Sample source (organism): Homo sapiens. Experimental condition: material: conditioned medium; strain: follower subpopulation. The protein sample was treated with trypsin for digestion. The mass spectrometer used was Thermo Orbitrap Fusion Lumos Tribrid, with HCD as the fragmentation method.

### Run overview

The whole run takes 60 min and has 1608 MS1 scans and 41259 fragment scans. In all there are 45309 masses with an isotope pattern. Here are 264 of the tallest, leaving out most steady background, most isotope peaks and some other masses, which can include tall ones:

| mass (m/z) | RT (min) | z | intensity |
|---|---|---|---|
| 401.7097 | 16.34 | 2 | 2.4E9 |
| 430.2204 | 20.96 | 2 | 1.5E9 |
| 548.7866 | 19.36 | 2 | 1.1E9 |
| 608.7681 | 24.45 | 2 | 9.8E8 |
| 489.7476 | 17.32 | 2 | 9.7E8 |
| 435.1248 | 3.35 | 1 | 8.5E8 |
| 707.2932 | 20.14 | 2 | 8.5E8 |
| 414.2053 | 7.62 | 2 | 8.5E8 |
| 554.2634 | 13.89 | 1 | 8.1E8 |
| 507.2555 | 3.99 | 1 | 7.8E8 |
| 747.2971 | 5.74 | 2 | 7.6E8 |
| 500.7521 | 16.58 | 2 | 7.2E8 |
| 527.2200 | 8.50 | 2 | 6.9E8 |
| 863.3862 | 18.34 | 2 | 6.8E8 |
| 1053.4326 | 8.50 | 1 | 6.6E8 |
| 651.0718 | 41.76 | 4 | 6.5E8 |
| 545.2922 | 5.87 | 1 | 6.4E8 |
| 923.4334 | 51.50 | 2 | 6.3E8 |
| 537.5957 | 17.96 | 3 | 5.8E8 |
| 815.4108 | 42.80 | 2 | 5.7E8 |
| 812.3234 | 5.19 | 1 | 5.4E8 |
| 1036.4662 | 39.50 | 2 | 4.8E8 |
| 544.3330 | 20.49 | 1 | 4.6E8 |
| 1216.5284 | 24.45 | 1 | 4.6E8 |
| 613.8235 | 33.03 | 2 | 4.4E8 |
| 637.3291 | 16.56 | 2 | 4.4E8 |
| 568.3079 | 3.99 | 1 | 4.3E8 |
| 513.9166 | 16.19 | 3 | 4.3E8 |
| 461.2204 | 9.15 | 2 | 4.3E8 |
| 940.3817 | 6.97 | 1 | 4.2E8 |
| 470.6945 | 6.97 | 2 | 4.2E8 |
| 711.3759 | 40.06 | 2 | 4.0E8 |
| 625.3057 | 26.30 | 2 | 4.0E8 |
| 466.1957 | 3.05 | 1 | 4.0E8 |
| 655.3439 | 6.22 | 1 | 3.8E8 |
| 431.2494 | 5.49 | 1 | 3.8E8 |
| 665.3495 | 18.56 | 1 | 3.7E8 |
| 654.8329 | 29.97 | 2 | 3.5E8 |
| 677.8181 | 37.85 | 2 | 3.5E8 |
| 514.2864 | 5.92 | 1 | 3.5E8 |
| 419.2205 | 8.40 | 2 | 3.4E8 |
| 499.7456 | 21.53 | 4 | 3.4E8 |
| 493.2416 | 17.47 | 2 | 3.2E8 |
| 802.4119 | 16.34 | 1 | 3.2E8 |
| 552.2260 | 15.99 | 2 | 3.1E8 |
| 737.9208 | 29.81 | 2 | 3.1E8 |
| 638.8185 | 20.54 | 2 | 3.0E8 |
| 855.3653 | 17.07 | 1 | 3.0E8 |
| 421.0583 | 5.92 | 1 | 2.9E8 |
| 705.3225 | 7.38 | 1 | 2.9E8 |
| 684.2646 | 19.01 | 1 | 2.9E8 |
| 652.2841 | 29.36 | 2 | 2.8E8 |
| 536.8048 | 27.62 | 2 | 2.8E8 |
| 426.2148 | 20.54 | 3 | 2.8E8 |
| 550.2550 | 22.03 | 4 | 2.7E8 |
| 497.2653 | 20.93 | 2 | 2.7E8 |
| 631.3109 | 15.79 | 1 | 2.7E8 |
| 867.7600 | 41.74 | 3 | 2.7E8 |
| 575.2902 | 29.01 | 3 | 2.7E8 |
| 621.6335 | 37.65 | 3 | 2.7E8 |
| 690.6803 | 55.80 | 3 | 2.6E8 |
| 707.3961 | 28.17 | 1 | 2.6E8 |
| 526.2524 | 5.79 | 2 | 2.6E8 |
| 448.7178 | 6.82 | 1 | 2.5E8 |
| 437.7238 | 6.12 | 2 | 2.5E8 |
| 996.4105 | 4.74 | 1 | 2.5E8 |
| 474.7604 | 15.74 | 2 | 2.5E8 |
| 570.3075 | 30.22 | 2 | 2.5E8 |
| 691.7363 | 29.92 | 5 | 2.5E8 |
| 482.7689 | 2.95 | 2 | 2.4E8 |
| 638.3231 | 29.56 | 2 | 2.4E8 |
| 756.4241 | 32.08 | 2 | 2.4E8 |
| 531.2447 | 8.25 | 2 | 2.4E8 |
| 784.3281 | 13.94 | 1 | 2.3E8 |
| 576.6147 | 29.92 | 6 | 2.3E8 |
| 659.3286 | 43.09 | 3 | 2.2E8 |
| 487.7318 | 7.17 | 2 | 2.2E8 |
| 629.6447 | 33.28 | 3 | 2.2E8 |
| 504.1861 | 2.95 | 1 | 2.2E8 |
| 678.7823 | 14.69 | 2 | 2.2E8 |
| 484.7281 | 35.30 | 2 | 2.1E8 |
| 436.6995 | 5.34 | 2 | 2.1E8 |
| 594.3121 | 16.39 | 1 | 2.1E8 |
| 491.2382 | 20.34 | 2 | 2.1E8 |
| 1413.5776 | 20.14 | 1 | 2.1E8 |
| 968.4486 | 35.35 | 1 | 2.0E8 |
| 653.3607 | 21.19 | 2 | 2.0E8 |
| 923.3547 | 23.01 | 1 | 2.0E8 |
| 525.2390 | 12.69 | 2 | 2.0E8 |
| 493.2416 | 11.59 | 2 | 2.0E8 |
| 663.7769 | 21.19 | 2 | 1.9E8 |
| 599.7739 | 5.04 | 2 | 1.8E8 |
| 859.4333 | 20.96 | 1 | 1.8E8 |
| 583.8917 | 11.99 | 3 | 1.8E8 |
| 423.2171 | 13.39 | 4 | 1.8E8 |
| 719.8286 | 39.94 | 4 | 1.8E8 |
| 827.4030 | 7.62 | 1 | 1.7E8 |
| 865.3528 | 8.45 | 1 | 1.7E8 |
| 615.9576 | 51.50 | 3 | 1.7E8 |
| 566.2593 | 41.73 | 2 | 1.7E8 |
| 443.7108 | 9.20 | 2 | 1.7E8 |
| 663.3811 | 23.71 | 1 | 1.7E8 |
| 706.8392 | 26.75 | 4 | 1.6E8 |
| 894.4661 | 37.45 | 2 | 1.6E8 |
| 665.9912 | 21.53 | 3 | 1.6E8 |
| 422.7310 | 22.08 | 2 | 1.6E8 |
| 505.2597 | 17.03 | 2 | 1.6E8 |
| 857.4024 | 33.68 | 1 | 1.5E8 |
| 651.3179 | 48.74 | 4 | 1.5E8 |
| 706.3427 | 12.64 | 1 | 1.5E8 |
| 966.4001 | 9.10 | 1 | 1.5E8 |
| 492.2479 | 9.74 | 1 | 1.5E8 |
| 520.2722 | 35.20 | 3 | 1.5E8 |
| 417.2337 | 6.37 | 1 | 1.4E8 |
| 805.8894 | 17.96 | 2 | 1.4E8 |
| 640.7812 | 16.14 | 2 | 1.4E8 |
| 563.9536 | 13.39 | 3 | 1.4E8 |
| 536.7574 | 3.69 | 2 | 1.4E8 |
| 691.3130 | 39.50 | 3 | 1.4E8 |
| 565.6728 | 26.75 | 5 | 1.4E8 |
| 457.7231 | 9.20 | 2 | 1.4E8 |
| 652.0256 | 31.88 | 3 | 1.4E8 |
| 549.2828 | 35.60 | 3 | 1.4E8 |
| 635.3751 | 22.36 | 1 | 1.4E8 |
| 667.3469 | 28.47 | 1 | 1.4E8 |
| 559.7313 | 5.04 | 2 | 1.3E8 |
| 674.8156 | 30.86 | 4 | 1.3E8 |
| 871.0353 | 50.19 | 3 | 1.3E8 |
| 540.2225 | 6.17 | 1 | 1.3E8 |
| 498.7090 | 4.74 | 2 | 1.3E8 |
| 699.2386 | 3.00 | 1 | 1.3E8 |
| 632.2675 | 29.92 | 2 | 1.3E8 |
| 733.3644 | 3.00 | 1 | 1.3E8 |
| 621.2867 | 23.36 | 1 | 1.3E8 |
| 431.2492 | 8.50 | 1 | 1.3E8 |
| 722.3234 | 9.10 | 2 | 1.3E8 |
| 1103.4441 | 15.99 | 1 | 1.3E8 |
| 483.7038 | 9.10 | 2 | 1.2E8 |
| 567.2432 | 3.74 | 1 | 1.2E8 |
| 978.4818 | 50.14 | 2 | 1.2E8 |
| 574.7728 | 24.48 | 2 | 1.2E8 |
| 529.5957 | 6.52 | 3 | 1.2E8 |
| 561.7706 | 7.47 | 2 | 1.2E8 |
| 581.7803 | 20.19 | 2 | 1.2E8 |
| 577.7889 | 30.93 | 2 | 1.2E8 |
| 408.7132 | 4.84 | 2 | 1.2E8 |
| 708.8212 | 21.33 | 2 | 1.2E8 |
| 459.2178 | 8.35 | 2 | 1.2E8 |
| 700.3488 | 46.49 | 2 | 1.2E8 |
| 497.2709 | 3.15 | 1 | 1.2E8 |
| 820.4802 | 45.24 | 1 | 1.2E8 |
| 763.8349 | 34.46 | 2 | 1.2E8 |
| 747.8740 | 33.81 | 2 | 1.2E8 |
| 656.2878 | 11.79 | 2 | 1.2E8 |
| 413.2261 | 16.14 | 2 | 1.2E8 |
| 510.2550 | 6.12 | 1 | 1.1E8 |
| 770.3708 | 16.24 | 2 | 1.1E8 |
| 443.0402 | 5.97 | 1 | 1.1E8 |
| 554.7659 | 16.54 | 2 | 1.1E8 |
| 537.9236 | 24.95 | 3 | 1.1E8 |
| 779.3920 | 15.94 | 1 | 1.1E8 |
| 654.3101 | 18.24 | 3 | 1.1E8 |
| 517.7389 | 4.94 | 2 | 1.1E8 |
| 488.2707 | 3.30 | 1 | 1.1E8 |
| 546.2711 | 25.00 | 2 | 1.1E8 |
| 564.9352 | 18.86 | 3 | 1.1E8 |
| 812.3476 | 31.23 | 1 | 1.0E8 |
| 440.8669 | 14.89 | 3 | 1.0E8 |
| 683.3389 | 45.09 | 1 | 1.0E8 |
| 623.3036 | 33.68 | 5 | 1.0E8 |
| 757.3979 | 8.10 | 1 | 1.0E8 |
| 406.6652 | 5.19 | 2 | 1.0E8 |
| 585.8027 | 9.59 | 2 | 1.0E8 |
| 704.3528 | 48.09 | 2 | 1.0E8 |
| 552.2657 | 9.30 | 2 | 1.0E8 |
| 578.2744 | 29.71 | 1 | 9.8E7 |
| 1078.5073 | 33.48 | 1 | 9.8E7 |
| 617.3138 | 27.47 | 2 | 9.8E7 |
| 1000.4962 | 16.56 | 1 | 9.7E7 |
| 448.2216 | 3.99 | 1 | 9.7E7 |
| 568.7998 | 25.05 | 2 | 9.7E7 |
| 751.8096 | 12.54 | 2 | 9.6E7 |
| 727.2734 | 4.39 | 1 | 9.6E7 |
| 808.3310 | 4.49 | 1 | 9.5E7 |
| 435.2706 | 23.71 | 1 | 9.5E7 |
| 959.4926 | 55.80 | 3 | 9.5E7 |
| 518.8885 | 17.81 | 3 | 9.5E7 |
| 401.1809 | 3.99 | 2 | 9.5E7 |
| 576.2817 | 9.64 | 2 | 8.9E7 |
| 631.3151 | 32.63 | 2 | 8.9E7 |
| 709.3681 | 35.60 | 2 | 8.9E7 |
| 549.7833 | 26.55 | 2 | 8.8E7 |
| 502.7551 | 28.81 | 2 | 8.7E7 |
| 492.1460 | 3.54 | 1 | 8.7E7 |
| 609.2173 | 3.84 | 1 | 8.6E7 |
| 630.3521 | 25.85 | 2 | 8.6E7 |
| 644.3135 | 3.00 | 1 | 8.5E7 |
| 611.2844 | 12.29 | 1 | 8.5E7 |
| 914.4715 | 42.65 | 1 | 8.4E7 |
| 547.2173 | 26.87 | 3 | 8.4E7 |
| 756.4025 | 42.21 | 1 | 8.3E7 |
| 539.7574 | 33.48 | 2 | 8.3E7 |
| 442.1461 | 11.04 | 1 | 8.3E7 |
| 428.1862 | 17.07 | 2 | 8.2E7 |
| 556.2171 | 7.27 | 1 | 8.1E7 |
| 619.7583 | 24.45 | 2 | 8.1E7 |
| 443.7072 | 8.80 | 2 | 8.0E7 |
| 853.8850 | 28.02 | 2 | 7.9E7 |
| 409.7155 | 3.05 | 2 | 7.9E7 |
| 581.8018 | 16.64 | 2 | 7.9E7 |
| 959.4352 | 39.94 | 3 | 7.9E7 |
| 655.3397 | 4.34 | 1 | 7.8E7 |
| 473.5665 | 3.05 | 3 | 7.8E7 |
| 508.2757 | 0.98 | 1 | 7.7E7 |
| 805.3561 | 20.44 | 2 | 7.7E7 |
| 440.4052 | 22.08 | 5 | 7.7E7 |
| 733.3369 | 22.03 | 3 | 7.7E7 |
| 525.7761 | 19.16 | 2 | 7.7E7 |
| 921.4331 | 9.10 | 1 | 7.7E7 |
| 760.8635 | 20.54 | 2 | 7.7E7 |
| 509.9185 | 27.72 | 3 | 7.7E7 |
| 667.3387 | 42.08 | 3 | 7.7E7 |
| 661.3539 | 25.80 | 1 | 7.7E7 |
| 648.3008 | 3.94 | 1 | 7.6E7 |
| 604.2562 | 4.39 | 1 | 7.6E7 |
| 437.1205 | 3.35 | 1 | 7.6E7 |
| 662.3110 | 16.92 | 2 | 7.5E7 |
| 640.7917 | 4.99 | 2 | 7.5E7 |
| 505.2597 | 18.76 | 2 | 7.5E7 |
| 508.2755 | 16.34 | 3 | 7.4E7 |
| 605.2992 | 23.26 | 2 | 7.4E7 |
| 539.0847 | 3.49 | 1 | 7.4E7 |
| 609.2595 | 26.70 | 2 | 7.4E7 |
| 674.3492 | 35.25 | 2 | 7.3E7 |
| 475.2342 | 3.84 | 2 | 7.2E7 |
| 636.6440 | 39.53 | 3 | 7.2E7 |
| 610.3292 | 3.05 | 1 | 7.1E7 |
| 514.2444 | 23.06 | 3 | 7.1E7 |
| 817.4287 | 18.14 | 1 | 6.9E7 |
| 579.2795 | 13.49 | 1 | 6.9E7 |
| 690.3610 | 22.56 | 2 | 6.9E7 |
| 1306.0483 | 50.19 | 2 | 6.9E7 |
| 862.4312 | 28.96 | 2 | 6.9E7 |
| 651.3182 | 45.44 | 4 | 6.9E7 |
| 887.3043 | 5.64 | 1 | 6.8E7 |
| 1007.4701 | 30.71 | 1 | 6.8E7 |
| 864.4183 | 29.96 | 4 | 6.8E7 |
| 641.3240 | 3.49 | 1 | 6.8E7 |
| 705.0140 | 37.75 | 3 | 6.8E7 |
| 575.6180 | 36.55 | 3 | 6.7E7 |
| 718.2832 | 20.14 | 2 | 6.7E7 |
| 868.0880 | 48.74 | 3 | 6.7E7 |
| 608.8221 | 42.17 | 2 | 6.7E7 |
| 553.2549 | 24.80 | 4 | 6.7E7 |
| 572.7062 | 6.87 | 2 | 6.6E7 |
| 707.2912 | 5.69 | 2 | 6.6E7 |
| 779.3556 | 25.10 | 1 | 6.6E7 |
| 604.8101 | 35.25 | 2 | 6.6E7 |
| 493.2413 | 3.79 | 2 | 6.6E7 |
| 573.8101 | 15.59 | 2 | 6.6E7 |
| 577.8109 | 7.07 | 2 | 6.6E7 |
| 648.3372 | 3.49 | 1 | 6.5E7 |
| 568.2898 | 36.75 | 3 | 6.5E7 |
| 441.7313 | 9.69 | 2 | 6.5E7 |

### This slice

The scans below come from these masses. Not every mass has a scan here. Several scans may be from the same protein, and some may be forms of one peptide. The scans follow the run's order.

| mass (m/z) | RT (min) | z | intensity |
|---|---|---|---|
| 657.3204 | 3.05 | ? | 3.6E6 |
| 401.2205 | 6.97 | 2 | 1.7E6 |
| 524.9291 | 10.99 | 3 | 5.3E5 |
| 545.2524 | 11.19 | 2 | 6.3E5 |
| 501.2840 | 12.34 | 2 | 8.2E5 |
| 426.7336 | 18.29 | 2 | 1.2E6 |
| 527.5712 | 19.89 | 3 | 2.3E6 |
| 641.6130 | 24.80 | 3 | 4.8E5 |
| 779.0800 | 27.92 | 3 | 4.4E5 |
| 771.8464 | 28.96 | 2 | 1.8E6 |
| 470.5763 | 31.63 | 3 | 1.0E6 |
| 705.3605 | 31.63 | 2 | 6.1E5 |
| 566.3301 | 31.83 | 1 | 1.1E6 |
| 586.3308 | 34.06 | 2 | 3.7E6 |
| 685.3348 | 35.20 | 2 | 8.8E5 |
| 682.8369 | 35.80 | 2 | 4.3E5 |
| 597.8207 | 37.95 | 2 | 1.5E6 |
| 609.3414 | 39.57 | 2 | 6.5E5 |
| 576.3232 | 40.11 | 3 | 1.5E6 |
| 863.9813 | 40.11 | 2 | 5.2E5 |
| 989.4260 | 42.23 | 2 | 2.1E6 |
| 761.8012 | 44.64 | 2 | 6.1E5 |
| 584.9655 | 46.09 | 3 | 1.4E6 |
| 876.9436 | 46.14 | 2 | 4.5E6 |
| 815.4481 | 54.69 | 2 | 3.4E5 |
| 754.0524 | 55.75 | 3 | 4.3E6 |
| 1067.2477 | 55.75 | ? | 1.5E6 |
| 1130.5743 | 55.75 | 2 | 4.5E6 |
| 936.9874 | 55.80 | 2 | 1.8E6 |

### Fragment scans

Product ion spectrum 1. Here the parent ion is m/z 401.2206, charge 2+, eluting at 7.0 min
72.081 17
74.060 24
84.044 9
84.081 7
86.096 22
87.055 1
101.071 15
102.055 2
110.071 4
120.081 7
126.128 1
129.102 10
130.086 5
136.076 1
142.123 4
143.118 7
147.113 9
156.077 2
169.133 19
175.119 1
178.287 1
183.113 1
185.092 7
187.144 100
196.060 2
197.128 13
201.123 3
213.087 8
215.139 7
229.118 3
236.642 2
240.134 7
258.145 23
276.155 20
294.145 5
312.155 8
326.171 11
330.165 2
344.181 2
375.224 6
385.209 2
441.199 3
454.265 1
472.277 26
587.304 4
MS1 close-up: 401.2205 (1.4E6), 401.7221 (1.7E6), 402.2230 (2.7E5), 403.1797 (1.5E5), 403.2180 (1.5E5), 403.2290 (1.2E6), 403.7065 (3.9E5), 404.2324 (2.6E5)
Matched peaks: y1 +K 147.113, y2 +E 276.155, y3 +V 375.224, y4 +P 472.277, y4++ 236.642, y5 +D 587.304, b2 +TL 215.139, b3 +D 330.165, y1-H2O 129.102, y1-NH3 130.086, y2-H2O 258.145, y4-H2O 454.265, b2-H2O 197.128, b3-H2O 312.155, a1 74.060, a2 187.144, internal-DP-CO 185.092, internal-LD-CO 201.123, internal-DP 213.087, internal-LD 229.118, internal-LDP 326.171, internal-DPVE 441.199, immonium V 72.081, immonium E-H2O 84.044, immonium K-NH3 84.081, immonium L/I 86.096, immonium E 102.055
Matches:
1. TLDPVEK: 0.98

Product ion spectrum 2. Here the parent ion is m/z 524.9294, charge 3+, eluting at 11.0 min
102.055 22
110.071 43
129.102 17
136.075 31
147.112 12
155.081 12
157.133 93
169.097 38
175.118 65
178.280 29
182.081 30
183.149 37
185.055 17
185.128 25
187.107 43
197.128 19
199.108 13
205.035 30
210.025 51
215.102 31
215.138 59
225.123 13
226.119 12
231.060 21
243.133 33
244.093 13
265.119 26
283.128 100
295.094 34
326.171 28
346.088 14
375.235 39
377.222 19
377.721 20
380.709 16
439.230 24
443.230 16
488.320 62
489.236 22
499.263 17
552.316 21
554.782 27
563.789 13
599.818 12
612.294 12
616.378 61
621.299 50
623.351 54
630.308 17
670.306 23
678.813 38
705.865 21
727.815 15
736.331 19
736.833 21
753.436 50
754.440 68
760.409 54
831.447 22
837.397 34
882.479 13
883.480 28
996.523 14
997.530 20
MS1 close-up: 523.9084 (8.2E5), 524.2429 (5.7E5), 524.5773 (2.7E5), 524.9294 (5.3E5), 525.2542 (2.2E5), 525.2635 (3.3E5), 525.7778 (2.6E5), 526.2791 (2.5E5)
Matched peaks: y1 +R 175.118, y3 +YT 439.230, y4 +I 552.316, y5 +A 623.351, y6 +H 760.409, y6++ 380.709, y7 +A 831.447, y11++ 630.308, b2 +AL 185.128, y11-H2O++ 621.299, a2 157.133, immonium E 102.055, immonium H 110.071, immonium Y 136.075
Matches:
1. ALEAENNAHAIYTR: 0.99

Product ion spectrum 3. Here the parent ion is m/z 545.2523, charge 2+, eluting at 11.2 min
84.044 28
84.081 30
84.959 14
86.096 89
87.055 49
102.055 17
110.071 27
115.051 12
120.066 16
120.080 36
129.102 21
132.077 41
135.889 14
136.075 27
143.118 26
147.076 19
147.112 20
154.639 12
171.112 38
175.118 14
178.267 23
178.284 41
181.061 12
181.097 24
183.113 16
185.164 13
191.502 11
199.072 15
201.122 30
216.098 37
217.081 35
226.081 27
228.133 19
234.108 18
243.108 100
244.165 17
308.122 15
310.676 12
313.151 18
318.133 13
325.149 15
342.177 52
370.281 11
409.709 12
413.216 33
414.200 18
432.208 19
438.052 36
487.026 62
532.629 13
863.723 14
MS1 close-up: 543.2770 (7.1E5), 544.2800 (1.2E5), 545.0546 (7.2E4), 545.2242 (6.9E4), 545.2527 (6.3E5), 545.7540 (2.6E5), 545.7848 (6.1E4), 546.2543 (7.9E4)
Matched peaks: y1 +T 120.066, y2 +N 234.108, y4 +PT 432.208, b2 +NQ 243.108, b3 +V 342.177, b4 +A 413.216, y1-H2O 102.055, y2-H2O 216.098, y2-NH3 217.081, y3-NH3 318.133, y4-H2O 414.200, b2-NH3 226.081, b3-NH3 325.149, a1 87.055, internal-NPT 313.151, immonium Q-NH3 84.044
Matches:
1. NQVAMNPTNT: 0.99

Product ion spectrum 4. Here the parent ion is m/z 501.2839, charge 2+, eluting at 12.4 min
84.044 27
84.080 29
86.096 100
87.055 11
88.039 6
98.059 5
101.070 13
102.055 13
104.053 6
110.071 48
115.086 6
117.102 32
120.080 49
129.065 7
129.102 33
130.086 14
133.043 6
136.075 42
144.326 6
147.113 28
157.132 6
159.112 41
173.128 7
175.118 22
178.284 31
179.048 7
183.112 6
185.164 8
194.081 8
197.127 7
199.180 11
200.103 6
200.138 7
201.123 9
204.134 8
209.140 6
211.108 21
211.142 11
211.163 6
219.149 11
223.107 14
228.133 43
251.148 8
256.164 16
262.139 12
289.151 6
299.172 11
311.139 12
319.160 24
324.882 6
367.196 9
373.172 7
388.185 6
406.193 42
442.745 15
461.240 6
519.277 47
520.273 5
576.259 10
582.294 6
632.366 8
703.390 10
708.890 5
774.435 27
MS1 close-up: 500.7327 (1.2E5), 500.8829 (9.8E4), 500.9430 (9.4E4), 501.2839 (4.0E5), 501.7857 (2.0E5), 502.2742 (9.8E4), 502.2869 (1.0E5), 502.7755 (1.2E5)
Matched peaks: y1 +K 147.113, y2 +D 262.139, y3 +G 319.160, y4 +S 406.193, y5 +L 519.277, y6 +I 632.366, y7 +A 703.390, y8 +A 774.435, b2 +VQ 228.133, b3 +A 299.172, y1-H2O 129.102, y1-NH3 130.086, y4-H2O 388.185, y9-H2O++ 442.745, b2-NH3 211.108, a2 200.138, internal-AAI 256.164, internal-LSGD 373.172, immonium Q-NH3 84.044, immonium K-NH3 84.080, immonium L/I 86.096, immonium D 88.039, immonium Q 101.070
Matches:
1. VQAAILSGDK: 0.99

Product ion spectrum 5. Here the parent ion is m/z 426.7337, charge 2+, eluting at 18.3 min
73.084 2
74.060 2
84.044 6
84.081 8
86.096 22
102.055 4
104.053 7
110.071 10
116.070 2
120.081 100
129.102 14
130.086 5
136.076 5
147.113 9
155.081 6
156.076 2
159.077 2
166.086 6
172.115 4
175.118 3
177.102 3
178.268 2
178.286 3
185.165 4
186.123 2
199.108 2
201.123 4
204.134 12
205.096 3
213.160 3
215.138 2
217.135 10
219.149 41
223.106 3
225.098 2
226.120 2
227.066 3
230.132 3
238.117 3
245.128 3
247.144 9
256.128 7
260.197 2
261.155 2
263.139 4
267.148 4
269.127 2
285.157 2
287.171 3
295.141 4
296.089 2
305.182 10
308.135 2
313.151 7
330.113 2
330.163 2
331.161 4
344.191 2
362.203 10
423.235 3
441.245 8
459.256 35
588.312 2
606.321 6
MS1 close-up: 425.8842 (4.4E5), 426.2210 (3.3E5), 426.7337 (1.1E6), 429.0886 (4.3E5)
Matched peaks: y1 +K 147.113, y2 +G 204.134, y3 +T 305.182, y4 +G 362.203, y5 +P 459.256, y5++ 230.132, y6 +F 606.321, b2 +VF 247.144, y1-H2O 129.102, y1-NH3 130.086, y2-H2O 186.123, y3-H2O 287.171, y4-H2O 344.191, y5-H2O 441.245, y6-H2O 588.312, a2 219.149, internal-PG 155.081, internal-GT 159.077, internal-FP-CO 217.135, internal-PGT-H2O 238.117, internal-FP 245.128, internal-PGT 256.128, internal-PGTG 313.151, immonium T 74.060, immonium K-NH3 84.081, immonium F 120.081
Matches:
1. VFFPGTGK: 0.99

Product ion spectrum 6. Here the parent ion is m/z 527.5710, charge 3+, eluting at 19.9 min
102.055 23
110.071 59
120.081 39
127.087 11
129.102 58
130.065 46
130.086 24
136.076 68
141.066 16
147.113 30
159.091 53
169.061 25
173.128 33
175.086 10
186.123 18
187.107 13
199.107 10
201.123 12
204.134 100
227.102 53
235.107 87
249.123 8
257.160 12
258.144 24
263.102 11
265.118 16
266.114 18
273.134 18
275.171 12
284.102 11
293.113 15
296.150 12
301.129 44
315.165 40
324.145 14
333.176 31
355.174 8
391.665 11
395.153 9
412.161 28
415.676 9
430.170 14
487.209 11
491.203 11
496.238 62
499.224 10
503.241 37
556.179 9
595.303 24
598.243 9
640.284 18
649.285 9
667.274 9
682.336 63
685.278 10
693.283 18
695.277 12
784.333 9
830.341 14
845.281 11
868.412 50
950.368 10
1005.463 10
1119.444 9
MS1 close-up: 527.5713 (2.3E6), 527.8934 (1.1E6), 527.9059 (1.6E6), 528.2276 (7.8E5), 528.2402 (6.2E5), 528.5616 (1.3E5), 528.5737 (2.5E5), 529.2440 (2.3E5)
Matched peaks: y1 +K 147.113, y2 +G 204.134, y3 +E 333.176, y4 +Y 496.238, y5 +V 595.303, y6 +S 682.336, y7 +W 868.412, y8 +H 1005.463, y8++ 503.241, y10++ +EY 649.285, y1-H2O 129.102, y1-NH3 130.086, y2-H2O 186.123, y2-NH3 187.107, y3-H2O 315.165, y10-H2O++ 640.284, b2-H2O 169.061, b3-H2O 266.114, b4-H2O 395.153, b6-H2O 695.277, a1 102.055, internal-PE-CO 199.107, internal-PE 227.102, internal-EY-CO 265.118, internal-YH-CO 273.134, internal-EY 293.113, internal-HW-CO 296.150, internal-YH 301.129, internal-HW 324.145, internal-EYH-H2O 412.161, internal-EYH 430.170, internal-YHW 487.209, immonium H 110.071, immonium Y 136.076, immonium W 159.091
Matches:
1. EGPEYHWSVYEGK: 0.99

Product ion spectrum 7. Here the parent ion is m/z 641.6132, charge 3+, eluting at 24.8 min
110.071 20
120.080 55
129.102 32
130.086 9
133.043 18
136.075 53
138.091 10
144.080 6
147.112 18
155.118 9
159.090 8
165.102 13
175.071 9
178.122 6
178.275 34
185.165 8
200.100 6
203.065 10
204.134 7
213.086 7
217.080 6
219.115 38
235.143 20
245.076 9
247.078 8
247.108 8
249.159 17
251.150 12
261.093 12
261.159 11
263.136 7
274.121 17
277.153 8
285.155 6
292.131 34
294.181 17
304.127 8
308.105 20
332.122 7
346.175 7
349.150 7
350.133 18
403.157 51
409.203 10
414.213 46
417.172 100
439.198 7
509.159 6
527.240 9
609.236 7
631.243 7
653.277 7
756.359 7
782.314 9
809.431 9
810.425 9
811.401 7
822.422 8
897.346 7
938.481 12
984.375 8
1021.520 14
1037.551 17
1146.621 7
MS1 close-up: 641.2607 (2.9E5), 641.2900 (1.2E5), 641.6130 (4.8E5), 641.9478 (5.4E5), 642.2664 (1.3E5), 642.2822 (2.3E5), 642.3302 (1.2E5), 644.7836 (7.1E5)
Matched peaks: y1 +K 147.112, y2 +F 294.181, y3 +D 409.203, y5 +DE 653.277, y6 +E 782.314, y7 +D 897.346, y8 +S 984.375, b2 +IY 277.153, b3 +H 414.213, y1-H2O 129.102, y1-NH3 130.086, a2 249.159, immonium H 110.071, immonium F 120.080, immonium Y 136.075
Matches:
1. IYHLPDAESDEDEDFK: 0.99

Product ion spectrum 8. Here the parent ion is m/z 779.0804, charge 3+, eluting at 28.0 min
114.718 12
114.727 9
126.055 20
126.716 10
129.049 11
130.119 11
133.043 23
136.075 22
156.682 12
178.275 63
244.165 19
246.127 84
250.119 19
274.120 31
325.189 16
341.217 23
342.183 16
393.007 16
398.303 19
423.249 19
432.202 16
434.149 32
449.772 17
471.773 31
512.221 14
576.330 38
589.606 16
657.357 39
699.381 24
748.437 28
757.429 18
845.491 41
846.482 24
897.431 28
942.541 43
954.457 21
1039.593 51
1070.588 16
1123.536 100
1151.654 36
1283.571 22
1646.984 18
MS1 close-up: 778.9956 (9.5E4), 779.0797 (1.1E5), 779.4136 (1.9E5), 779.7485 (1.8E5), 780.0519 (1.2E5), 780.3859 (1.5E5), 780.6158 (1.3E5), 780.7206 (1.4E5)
Matched peaks: y2 +PK 244.165, y3 +P 341.217, y8 748.437, y9 +P 845.491, y9++ 423.249, y10 +P 942.541, y10++ 471.773, y11 +P 1039.593, y15++ 699.381, b4 325.189
Matches:
1. GPVAVTGASTPEGTAPPPPAAPAPPK: 0.90

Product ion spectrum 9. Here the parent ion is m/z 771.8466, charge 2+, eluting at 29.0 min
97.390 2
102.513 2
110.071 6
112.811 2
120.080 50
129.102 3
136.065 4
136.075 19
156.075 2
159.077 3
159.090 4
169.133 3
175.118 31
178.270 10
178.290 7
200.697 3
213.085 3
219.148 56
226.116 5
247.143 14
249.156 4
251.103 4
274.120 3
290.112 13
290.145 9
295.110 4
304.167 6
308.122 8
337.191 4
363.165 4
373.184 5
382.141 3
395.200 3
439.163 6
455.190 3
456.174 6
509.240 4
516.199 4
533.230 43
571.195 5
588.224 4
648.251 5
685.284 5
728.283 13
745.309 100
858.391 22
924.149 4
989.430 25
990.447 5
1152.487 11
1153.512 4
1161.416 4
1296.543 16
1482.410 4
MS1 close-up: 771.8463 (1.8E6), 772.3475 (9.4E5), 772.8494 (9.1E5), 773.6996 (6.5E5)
Matched peaks: y1 +R 175.118, y2 +D 290.145, y4 +NE 533.230, y5 +D 648.251, y6 +P 745.309, y7 +I 858.391, y8 +M 989.430, y9 +Y 1152.487, y11 +GS 1296.543, b2 +FV 247.143, b3 +G 304.167, y4-NH3 516.199, y6-NH3 728.283, b4-H2O 373.184, a2 219.148, internal-PD 213.085, internal-SY 251.103, internal-GSY-H2O 290.112, internal-YM 295.110, internal-GSY 308.122, internal-SYM 382.141, internal-GSYM 439.163, internal-PDNED 571.195, immonium F 120.080, immonium Y 136.075
Matches:
1. FVGSYMIPDNEDR: 0.99

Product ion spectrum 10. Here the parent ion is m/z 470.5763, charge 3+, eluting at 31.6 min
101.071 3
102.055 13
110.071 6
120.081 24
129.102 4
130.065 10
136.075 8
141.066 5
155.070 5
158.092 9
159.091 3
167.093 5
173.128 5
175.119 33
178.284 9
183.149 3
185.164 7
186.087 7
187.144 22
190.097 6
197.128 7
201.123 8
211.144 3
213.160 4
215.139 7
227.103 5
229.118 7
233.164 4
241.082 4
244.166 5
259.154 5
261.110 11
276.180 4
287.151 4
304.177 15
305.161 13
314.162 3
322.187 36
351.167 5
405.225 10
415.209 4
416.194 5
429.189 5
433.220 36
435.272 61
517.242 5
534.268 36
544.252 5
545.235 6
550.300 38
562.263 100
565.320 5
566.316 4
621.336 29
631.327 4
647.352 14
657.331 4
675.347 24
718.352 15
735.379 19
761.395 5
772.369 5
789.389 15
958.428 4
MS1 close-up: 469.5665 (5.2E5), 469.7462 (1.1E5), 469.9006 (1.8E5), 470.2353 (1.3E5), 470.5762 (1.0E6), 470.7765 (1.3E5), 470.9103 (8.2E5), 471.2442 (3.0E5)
Matched peaks: y1 +R 175.119, y2 +F 322.187, y3 +L 435.272, y4 +D 550.300, y5 +A 621.336, y6 +N 735.379, b2 +RF 304.177, b3 +E 433.220, b4 +E 562.263, b5 +L 675.347, b6 +N 789.389, y1-NH3 158.092, y2-NH3 305.161, y6-NH3 718.352, b2-NH3 287.151, b3-H2O 415.209, b3-NH3 416.194, b4-H2O 544.252, b4-NH3 545.235, b5-H2O 657.331, b6-NH3 772.369, b8-NH3 958.428, a2 276.180, a3 405.225, a4 534.268, a5 647.352, a6 761.395, internal-NA 186.087, internal-DL-CO 201.123, internal-DL 229.118, immonium E 102.055, immonium F 120.081
Matches:
1. RFEELNADLFR: 0.99

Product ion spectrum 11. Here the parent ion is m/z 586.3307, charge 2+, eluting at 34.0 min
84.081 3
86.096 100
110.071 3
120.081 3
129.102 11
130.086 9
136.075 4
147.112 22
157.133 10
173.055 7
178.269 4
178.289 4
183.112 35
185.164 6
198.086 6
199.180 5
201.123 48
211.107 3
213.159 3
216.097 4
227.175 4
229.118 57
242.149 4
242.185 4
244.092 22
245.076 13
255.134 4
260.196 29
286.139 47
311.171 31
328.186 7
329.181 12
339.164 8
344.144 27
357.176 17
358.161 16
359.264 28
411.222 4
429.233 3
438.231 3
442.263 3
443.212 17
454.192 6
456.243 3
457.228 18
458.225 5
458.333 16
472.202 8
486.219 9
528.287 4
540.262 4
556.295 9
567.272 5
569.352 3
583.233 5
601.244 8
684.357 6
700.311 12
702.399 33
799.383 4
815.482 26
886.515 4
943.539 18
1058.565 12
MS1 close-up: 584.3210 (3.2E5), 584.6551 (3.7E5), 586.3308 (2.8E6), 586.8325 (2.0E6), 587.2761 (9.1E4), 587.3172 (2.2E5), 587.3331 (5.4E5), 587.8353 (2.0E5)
Matched peaks: y1 +K 147.112, y2 +L 260.196, y3 +V 359.264, y4 +V 458.333, y6 +DE 702.399, y7 +L 815.482, y8 +A 886.515, y9 +G 943.539, y10 +D 1058.565, b2 +LD 229.118, b3 +G 286.139, b4 +A 357.176, y1-H2O 129.102, y1-NH3 130.086, y2-H2O 242.185, b2-H2O 211.107, b4-H2O 339.164, b6-H2O 567.272, a2 201.123, a4 329.181, internal-DG 173.055, internal-VL-CO 185.164, internal-VL 213.159, internal-GAL 242.149, internal-DGA 244.092, internal-DE 245.076, internal-EVV 328.186, internal-DEV 344.144, internal-LDE 358.161, internal-DEVV 443.212, internal-LDEV 457.228, immonium K-NH3 84.081, immonium L/I 86.096
Matches:
1. LDGALDEVVLK: 0.99

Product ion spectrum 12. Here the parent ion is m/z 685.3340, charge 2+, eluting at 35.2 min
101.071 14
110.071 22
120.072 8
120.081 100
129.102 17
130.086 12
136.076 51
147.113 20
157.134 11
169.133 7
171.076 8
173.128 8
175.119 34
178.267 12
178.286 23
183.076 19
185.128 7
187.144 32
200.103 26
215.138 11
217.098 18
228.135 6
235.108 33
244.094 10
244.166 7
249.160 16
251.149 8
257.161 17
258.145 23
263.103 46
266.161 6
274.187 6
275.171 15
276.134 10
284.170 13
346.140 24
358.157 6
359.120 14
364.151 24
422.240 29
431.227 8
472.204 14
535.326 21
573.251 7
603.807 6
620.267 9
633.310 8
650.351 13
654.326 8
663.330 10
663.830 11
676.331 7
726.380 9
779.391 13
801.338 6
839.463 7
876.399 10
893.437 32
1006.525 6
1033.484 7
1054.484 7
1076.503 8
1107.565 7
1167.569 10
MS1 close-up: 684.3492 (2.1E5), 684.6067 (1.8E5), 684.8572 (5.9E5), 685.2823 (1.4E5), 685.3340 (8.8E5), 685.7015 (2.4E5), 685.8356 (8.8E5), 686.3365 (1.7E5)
Matched peaks: y1 +K 147.113, y2 +Q 275.171, y3 +F 422.240, y4 +L 535.326, y5 +D 650.351, y6 +E 779.391, y7 +N 893.437, y8 +L 1006.525, y9 +T 1107.565, b2 +FD 263.103, b3 +T 364.151, y1-H2O 129.102, y1-NH3 130.086, y2-H2O 257.161, y2-NH3 258.145, b3-H2O 346.140, a2 235.108, parent-H2O++ 676.331, internal-TL-CO 187.144, internal-TL 215.138, internal-LN 228.135, internal-NE 244.094, internal-FQ 276.134, internal-NED 359.120, internal-LNED 472.204, immonium Q 101.071, immonium F 120.081
Matches:
1. FDTLNEDLFQK: 0.99

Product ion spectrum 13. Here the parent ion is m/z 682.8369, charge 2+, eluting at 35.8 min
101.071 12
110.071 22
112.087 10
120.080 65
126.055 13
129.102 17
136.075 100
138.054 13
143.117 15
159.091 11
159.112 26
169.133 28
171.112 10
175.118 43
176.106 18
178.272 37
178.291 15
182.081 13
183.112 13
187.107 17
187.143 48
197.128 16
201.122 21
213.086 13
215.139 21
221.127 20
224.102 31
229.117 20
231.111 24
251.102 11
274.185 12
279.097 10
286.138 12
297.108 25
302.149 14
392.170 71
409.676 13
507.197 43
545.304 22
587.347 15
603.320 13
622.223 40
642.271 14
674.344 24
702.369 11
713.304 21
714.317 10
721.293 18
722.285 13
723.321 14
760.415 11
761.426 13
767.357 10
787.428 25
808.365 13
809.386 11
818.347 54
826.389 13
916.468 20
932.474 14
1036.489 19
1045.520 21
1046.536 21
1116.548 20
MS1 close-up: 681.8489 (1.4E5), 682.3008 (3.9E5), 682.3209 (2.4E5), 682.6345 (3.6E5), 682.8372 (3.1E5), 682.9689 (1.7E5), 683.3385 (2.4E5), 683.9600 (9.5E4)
Matched peaks: y1 +R 175.118, y5 545.304, y6 +E 674.344, y7 +L 787.428, y8 +E 916.468, y9 +E 1045.520, y10 +A 1116.548, b2-H2O 231.111, b3-H2O 302.149, a2 221.127, immonium R-NH3 112.087, immonium F 120.080
Matches:
1. FTAEELEAEIGR: 0.99

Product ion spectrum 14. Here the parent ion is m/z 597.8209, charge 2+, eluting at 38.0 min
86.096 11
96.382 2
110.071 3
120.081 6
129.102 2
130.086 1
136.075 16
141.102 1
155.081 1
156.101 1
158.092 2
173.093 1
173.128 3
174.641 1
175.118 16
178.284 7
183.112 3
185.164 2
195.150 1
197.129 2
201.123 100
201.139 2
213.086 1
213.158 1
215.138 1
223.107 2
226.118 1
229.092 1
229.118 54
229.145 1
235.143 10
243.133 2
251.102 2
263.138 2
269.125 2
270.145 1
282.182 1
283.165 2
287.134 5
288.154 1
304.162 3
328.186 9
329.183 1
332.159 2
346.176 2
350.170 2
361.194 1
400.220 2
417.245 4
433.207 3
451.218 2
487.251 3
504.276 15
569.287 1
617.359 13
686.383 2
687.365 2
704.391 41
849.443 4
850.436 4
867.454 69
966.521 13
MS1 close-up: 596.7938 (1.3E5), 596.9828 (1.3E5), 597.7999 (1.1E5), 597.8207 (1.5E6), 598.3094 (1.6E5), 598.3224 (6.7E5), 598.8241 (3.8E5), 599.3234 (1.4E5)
Matched peaks: y1 +R 175.118, y2 +E 304.162, y3 +L 417.245, y4 +S 504.276, y5 +L 617.359, y6 +S 704.391, y7 +Y 867.454, y8 +V 966.521, b2 +DL 229.118, b3 +V 328.186, y1-NH3 158.092, y2-NH3 287.134, y3-NH3 400.220, y4-NH3 487.251, y6-H2O 686.383, y6-NH3 687.365, y7-H2O 849.443, y7-NH3 850.436, a2 201.123, internal-LV-CO 185.164, internal-LV 213.158, internal-LE-CO 215.138, internal-YS-CO 223.107, internal-VY-CO 235.143, internal-LE 243.133, internal-YS 251.102, internal-VY 263.138, internal-SLS-H2O 270.145, internal-SLS 288.154, internal-VYS-H2O 332.159, internal-VYS 350.170, internal-YSLS 451.218, immonium L/I 86.096, immonium Y 136.075
Matches:
1. DLVYSLSLER: 0.99

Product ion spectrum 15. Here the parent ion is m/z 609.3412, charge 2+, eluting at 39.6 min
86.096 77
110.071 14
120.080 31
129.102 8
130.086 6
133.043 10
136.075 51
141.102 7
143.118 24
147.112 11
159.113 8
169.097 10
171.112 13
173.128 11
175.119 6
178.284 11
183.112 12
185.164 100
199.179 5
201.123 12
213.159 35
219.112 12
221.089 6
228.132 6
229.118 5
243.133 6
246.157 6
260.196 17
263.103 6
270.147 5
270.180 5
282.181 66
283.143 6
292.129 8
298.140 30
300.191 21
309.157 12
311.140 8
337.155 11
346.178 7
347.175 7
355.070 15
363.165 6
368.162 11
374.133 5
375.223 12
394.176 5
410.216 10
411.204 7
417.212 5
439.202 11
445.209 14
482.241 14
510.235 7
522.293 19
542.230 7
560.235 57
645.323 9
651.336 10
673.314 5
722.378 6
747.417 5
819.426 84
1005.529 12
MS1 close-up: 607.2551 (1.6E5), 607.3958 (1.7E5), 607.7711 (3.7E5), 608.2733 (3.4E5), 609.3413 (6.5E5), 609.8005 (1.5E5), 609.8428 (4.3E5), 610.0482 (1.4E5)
Matched peaks: y1 +K 147.112, y2 +L 260.196, y3 +D 375.223, y4 +F 522.293, y5 +E 651.336, y6 +A 722.378, y7 +P 819.426, y7++ 410.216, y9 +SV 1005.529, b2 +VI 213.159, b3 +S 300.191, y1-H2O 129.102, y1-NH3 130.086, b3-H2O 282.181, a2 185.164, internal-PA-CO 141.102, internal-PA 169.097, internal-IS-CO 173.128, internal-IS-H2O 183.112, internal-IS 201.123, internal-DL 229.118, internal-FD 263.103, internal-PAE 298.140, internal-PAEF 445.209, internal-PAEFD 560.235, internal-PAEFDL 673.314, immonium L/I 86.096, immonium F 120.080
Matches:
1. VISVPAEFDLK: 0.99

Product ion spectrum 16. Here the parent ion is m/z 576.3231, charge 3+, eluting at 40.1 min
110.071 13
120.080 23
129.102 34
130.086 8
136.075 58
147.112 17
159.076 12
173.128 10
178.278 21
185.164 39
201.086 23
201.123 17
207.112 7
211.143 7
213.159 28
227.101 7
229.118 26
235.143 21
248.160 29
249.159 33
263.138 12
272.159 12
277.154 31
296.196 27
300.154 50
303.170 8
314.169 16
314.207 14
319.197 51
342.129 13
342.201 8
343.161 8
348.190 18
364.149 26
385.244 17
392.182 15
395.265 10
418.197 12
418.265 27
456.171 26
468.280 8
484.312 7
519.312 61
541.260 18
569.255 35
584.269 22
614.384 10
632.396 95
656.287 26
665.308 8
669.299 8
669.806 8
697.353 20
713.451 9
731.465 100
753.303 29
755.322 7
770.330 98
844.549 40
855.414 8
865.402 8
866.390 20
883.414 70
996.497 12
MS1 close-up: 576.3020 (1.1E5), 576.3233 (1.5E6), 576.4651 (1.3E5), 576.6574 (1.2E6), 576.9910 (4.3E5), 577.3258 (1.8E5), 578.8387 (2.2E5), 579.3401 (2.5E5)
Matched peaks: y1 +K 147.112, y2 +T 248.160, y3 +A 319.197, y4 +V 418.265, y5 +T 519.312, y6 +L 632.396, y7 +V 731.465, y8 +L 844.549, b5 541.260, b6 +D 656.287, b7 +N 770.330, b8 +L 883.414, b9 +L 996.497, y1-H2O 129.102, y1-NH3 130.086, y4-NH3++ 201.123, y6-H2O 614.384, y7-H2O 713.451, b7-NH3 753.303, b8-H2O 865.402, b8-NH3 866.390, a2 159.076, a8 855.414, internal-LV-CO 185.164, internal-LV 213.159, internal-PE 227.101, internal-TVA 272.159, internal-VLT-H2O 296.196, internal-VLT 314.207, internal-PED 342.129, internal-DNL 343.161, internal-LTVA 385.244, internal-PEDN 456.171, internal-PEDNL 569.255
Matches:
1. DAKPEDNLLVLTVATK: 0.99

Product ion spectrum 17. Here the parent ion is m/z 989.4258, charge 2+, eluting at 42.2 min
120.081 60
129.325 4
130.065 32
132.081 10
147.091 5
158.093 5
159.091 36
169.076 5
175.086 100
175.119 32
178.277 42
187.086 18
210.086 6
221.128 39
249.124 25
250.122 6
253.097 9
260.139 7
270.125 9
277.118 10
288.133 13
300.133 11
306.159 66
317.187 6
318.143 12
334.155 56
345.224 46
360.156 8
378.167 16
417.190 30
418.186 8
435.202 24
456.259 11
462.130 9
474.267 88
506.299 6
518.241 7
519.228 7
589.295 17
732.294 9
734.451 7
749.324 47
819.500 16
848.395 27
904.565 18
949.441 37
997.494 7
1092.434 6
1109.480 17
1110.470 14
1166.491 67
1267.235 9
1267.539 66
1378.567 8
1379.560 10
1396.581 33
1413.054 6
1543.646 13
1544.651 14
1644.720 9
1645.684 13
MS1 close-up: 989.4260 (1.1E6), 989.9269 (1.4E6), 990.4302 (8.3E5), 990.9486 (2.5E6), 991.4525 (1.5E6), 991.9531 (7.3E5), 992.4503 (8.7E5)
Matched peaks: y1 +R 175.119, y3 +GL 345.224, y4 +E 474.267, y5 +D 589.295, y6 +C[Carbamidomethyl] 749.324, y7 +V 848.395, y8 +T 949.441, y9 +C[Carbamidomethyl] 1109.480, y10 +G 1166.491, y11 +T 1267.539, y12 +E 1396.581, y13 +F 1543.646, b2 +FW 334.155, b3 +T 435.202, y1-NH3 158.093, y4-H2O 456.259, y6-NH3 732.294, y12-H2O 1378.567, y12-NH3 1379.560, b3-H2O 417.190, a2 306.159, internal-TF-CO 221.128, internal-TF 249.124, internal-WT-CO 260.139, internal-WT-H2O 270.125, internal-FE 277.118, internal-WT 288.133, internal-TFE-H2O 360.156, internal-TFE 378.167, internal-C[Carbamidomethyl]DEG 462.130, immonium F 120.081, immonium W 159.091, y13 isotope 1544.651
Matches:
1. FWTFETGC[Carbamidomethyl]TVC[Carbamidomethyl]DEGLR: 0.99

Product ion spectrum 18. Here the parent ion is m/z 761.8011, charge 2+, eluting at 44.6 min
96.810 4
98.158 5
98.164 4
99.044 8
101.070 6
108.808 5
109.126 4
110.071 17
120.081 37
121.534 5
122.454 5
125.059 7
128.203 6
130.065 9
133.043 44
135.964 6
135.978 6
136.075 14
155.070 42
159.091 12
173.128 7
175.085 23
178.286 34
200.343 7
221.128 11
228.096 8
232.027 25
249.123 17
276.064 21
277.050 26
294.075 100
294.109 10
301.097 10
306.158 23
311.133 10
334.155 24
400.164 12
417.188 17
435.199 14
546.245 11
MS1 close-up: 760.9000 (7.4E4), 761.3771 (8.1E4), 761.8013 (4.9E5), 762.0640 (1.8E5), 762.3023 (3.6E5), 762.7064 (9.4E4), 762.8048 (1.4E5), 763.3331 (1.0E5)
Against scan 17, the neutral mass is about 455.25 Da lighter. Recurring here: that scan's b2 and b3. Shifted by that mass: that scan's y6 to 294.075 (y2 here).
Matched peaks: y2 +C[Carbamidomethyl]D 294.075, b2 +FW 334.155, b3 +T 435.199, y2-H2O 276.064, b3-H2O 417.188, a2 306.158, immonium F 120.081, immonium C(cam) 133.043, immonium W 159.091
Matches:
1. FWTFETGC[Carbamidomethyl]TVC[Carbamidomethyl]D: 0.55

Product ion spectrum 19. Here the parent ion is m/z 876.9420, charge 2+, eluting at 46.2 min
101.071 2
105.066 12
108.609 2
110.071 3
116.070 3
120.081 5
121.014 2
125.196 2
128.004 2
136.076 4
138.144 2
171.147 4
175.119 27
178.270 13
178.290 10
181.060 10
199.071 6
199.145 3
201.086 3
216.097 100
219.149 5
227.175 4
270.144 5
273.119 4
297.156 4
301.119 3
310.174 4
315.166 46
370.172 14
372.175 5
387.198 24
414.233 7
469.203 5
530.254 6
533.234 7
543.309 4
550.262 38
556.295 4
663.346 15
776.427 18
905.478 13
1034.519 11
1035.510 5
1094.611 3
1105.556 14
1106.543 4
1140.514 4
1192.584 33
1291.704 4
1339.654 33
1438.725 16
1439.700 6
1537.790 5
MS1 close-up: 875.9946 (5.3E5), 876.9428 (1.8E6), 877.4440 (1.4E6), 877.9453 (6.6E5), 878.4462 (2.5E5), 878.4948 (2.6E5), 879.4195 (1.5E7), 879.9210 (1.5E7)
Matched peaks: y1 +R 175.119, y3 +PD 387.198, y4 +Y 550.262, y5 +I 663.346, y6 +L 776.427, y7 +E 905.478, y8 +E 1034.519, y9 +A 1105.556, y10 +S 1192.584, y11 +F 1339.654, y12 +V 1438.725, y13 +V 1537.790, b2 +SQ 216.097, b3 +V 315.166, b4 +V 414.233, y2-NH3 273.119, y3-NH3 370.172, y4-NH3 533.234, b2-NH3 199.071, b3-H2O 297.156, internal-VV-CO 171.147, internal-VV 199.145, internal-AE 201.086, internal-LI 227.175, internal-EEL 372.175, immonium Q 101.071, immonium F 120.081, immonium Y 136.076
Matches:
1. SQVVFSAEELIYPDR: 0.99

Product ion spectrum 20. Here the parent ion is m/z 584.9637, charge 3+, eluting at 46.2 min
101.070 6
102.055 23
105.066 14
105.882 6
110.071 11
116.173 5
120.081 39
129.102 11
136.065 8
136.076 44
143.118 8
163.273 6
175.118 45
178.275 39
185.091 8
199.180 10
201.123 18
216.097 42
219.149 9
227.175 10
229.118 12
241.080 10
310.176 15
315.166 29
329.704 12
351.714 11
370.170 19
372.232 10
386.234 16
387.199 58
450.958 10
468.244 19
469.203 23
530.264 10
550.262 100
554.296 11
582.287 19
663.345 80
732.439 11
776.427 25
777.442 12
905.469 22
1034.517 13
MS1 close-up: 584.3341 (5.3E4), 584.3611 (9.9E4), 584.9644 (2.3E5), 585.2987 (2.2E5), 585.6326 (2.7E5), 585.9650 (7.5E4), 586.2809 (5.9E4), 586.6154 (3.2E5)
Same neutral mass as scan 19, in a different charge state and at about the same time. Shared peaks include scan 19's b3, y1, y3, y4, y5, y6, y7 and y8.
Matched peaks: y1 +R 175.118, y3 +PD 387.199, y4 +Y 550.262, y5 +I 663.345, y6 +L 776.427, y7 +E 905.469, y8 +E 1034.517, b2 +SQ 216.097, b3 +V 315.166, y3-NH3 370.170, internal-LI-CO 199.180, internal-LI 227.175, immonium Q 101.070, immonium E 102.055, immonium F 120.081, immonium Y 136.076
Matches:
1. SQVVFSAEELIYPDR: 0.99

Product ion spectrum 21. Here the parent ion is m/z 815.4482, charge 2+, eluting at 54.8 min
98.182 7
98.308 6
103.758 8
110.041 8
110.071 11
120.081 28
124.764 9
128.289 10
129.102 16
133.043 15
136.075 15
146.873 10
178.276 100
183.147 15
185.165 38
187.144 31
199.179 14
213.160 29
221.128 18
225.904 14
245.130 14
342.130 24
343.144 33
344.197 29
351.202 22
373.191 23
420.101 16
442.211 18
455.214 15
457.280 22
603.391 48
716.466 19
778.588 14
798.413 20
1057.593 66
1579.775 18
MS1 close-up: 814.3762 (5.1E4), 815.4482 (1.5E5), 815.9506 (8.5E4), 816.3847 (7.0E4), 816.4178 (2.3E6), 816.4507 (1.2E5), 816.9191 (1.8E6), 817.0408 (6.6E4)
Matched peaks: y5 603.391, y6 +L 716.466, y9 +PED 1057.593, b2 +IV 213.160, b3 +C[Carbamidomethyl] 373.191, y1-H2O 129.102, b4-H2O 442.211, a2 185.165, internal-PED 342.130, internal-PFV 344.197, internal-IPED 455.214, internal-LPFV 457.280, immonium F 120.081, immonium C(cam) 133.043
Matches:
1. IVC[Carbamidomethyl]SIPEDLPFVLK: 0.90

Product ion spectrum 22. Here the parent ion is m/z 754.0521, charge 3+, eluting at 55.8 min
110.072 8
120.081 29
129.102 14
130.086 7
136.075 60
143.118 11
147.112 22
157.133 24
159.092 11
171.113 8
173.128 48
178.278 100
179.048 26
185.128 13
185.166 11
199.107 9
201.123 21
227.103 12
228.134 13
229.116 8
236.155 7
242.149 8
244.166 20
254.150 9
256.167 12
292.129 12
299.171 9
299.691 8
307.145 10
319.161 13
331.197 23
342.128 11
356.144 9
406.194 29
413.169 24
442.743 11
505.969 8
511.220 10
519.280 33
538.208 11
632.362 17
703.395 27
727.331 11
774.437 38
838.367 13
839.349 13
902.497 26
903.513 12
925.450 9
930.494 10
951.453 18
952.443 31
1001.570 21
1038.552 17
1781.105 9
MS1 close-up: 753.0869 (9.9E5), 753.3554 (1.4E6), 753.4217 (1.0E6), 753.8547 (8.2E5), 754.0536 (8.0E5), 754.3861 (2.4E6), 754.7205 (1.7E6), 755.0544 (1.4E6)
Relative to scan 4, the neutral mass is about 1258.58 Da heavier. Shared peaks include that scan's y1, y3, y4, y5, y6, y7 and y8.
Matched peaks: y1 +K 147.112, y3 +GD 319.161, y4 +S 406.194, y5 +L 519.280, y6 +I 632.362, y7 +A 703.395, y8 +A 774.437, y9 +Q 902.497, y10 +V 1001.570, b2 +SI 201.123, b7 727.331, y1-H2O 129.102, y1-NH3 130.086, y9-H2O++ 442.743, a2 173.128, internal-AVA 242.149, internal-AAI 256.167, internal-AYG 292.129, internal-AVQ 299.171, internal-PDE 342.128, internal-PDEA 413.169, immonium Y 136.075
Matches:
1. SINPDEAVAYGAAVQAAILSGDK: 0.99

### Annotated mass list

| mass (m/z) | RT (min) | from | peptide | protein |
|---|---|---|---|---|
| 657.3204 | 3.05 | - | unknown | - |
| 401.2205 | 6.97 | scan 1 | TLDPVEK | HSPA8 |
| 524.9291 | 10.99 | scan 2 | ALEAENNAHAIYTR | SEMA3E |
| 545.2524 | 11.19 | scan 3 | NQVAMNPTNT | HSPA8 (or a close relative) |
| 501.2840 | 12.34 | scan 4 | VQAAILSGDK | HSPA8 |
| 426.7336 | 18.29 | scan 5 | VFFPGTGK | HSPA13 |
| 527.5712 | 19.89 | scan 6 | EGPEYHWSVYEGK | SEMA3E |
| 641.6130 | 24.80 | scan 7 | IYHLPDAESDEDEDFK | SEPTIN2 |
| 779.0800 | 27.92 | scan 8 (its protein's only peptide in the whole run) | GPVAVTGASTPEGTAPPPPAAPAPPK | SMG9 (rests on one peptide) |
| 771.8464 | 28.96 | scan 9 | FVGSYMIPDNEDR | SEMA3E |
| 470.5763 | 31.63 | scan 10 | RFEELNADLFR | HSPA8 (or a close relative) |
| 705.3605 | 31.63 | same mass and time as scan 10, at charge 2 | RFEELNADLFR | HSPA8 (or a close relative) |
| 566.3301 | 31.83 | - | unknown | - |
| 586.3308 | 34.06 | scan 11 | LDGALDEVVLK | PLOD1 |
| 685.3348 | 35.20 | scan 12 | FDTLNEDLFQK | HSPA13 |
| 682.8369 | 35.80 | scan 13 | FTAEELEAEIGR | HSPA13 |
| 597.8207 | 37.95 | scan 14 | DLVYSLSLER | SEMA3E |
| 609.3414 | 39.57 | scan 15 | VISVPAEFDLK | HSPA13 |
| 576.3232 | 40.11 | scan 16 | DAKPEDNLLVLTVATK | PLOD1 |
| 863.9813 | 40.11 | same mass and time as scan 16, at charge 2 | DAKPEDNLLVLTVATK | PLOD1 |
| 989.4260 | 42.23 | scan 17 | FWTFETGC[Carbamidomethyl]TVC[Carbamidomethyl]DEGLR | PLOD1 |
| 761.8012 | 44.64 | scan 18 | FWTFETGC[Carbamidomethyl]TVC[Carbamidomethyl]D (uncertain) | PLOD1, if the peptide is right |
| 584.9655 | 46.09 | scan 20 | SQVVFSAEELIYPDR | PLOD1 |
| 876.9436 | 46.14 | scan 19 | SQVVFSAEELIYPDR | PLOD1 |
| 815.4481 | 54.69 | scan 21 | IVC[Carbamidomethyl]SIPEDLPFVLK | PCDHB11 |
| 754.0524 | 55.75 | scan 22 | SINPDEAVAYGAAVQAAILSGDK | HSPA8 |
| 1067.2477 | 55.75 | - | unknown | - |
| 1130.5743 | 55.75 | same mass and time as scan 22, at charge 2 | SINPDEAVAYGAAVQAAILSGDK | HSPA8 |
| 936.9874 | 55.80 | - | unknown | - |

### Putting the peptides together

- Scans 1, 3, 4, 10 and 22: 5 peptides of Heat shock cognate 71 kDa protein (HSPA8, P11142). These scans cover residues 57-66, 301-311, 313-319 and 362-384 of its 646 residues. 2 of the peptides could also come from a close relative.
- Scans 2, 6, 9 and 14: 4 peptides of Semaphorin-3E (SEMA3E, O15041). These scans cover residues 76-85, 227-239, 252-265 and 361-373 of its 775 residues.
- Scans 5, 12, 13 and 15: 4 peptides of Heat shock 70 kDa protein 13 (HSPA13, P48723). These scans cover residues 47-54, 107-118, 171-181 and 370-380 of its 471 residues.
- Scans 11, 16, 17, 19 and 20: 4 peptides of Procollagen-lysine,2-oxoglutarate 5-dioxygenase 1 (PLOD1, Q02809). These scans cover residues 21-36, 122-136, 210-220 and 260-275 of its 727 residues. Scan 18 may belong here too.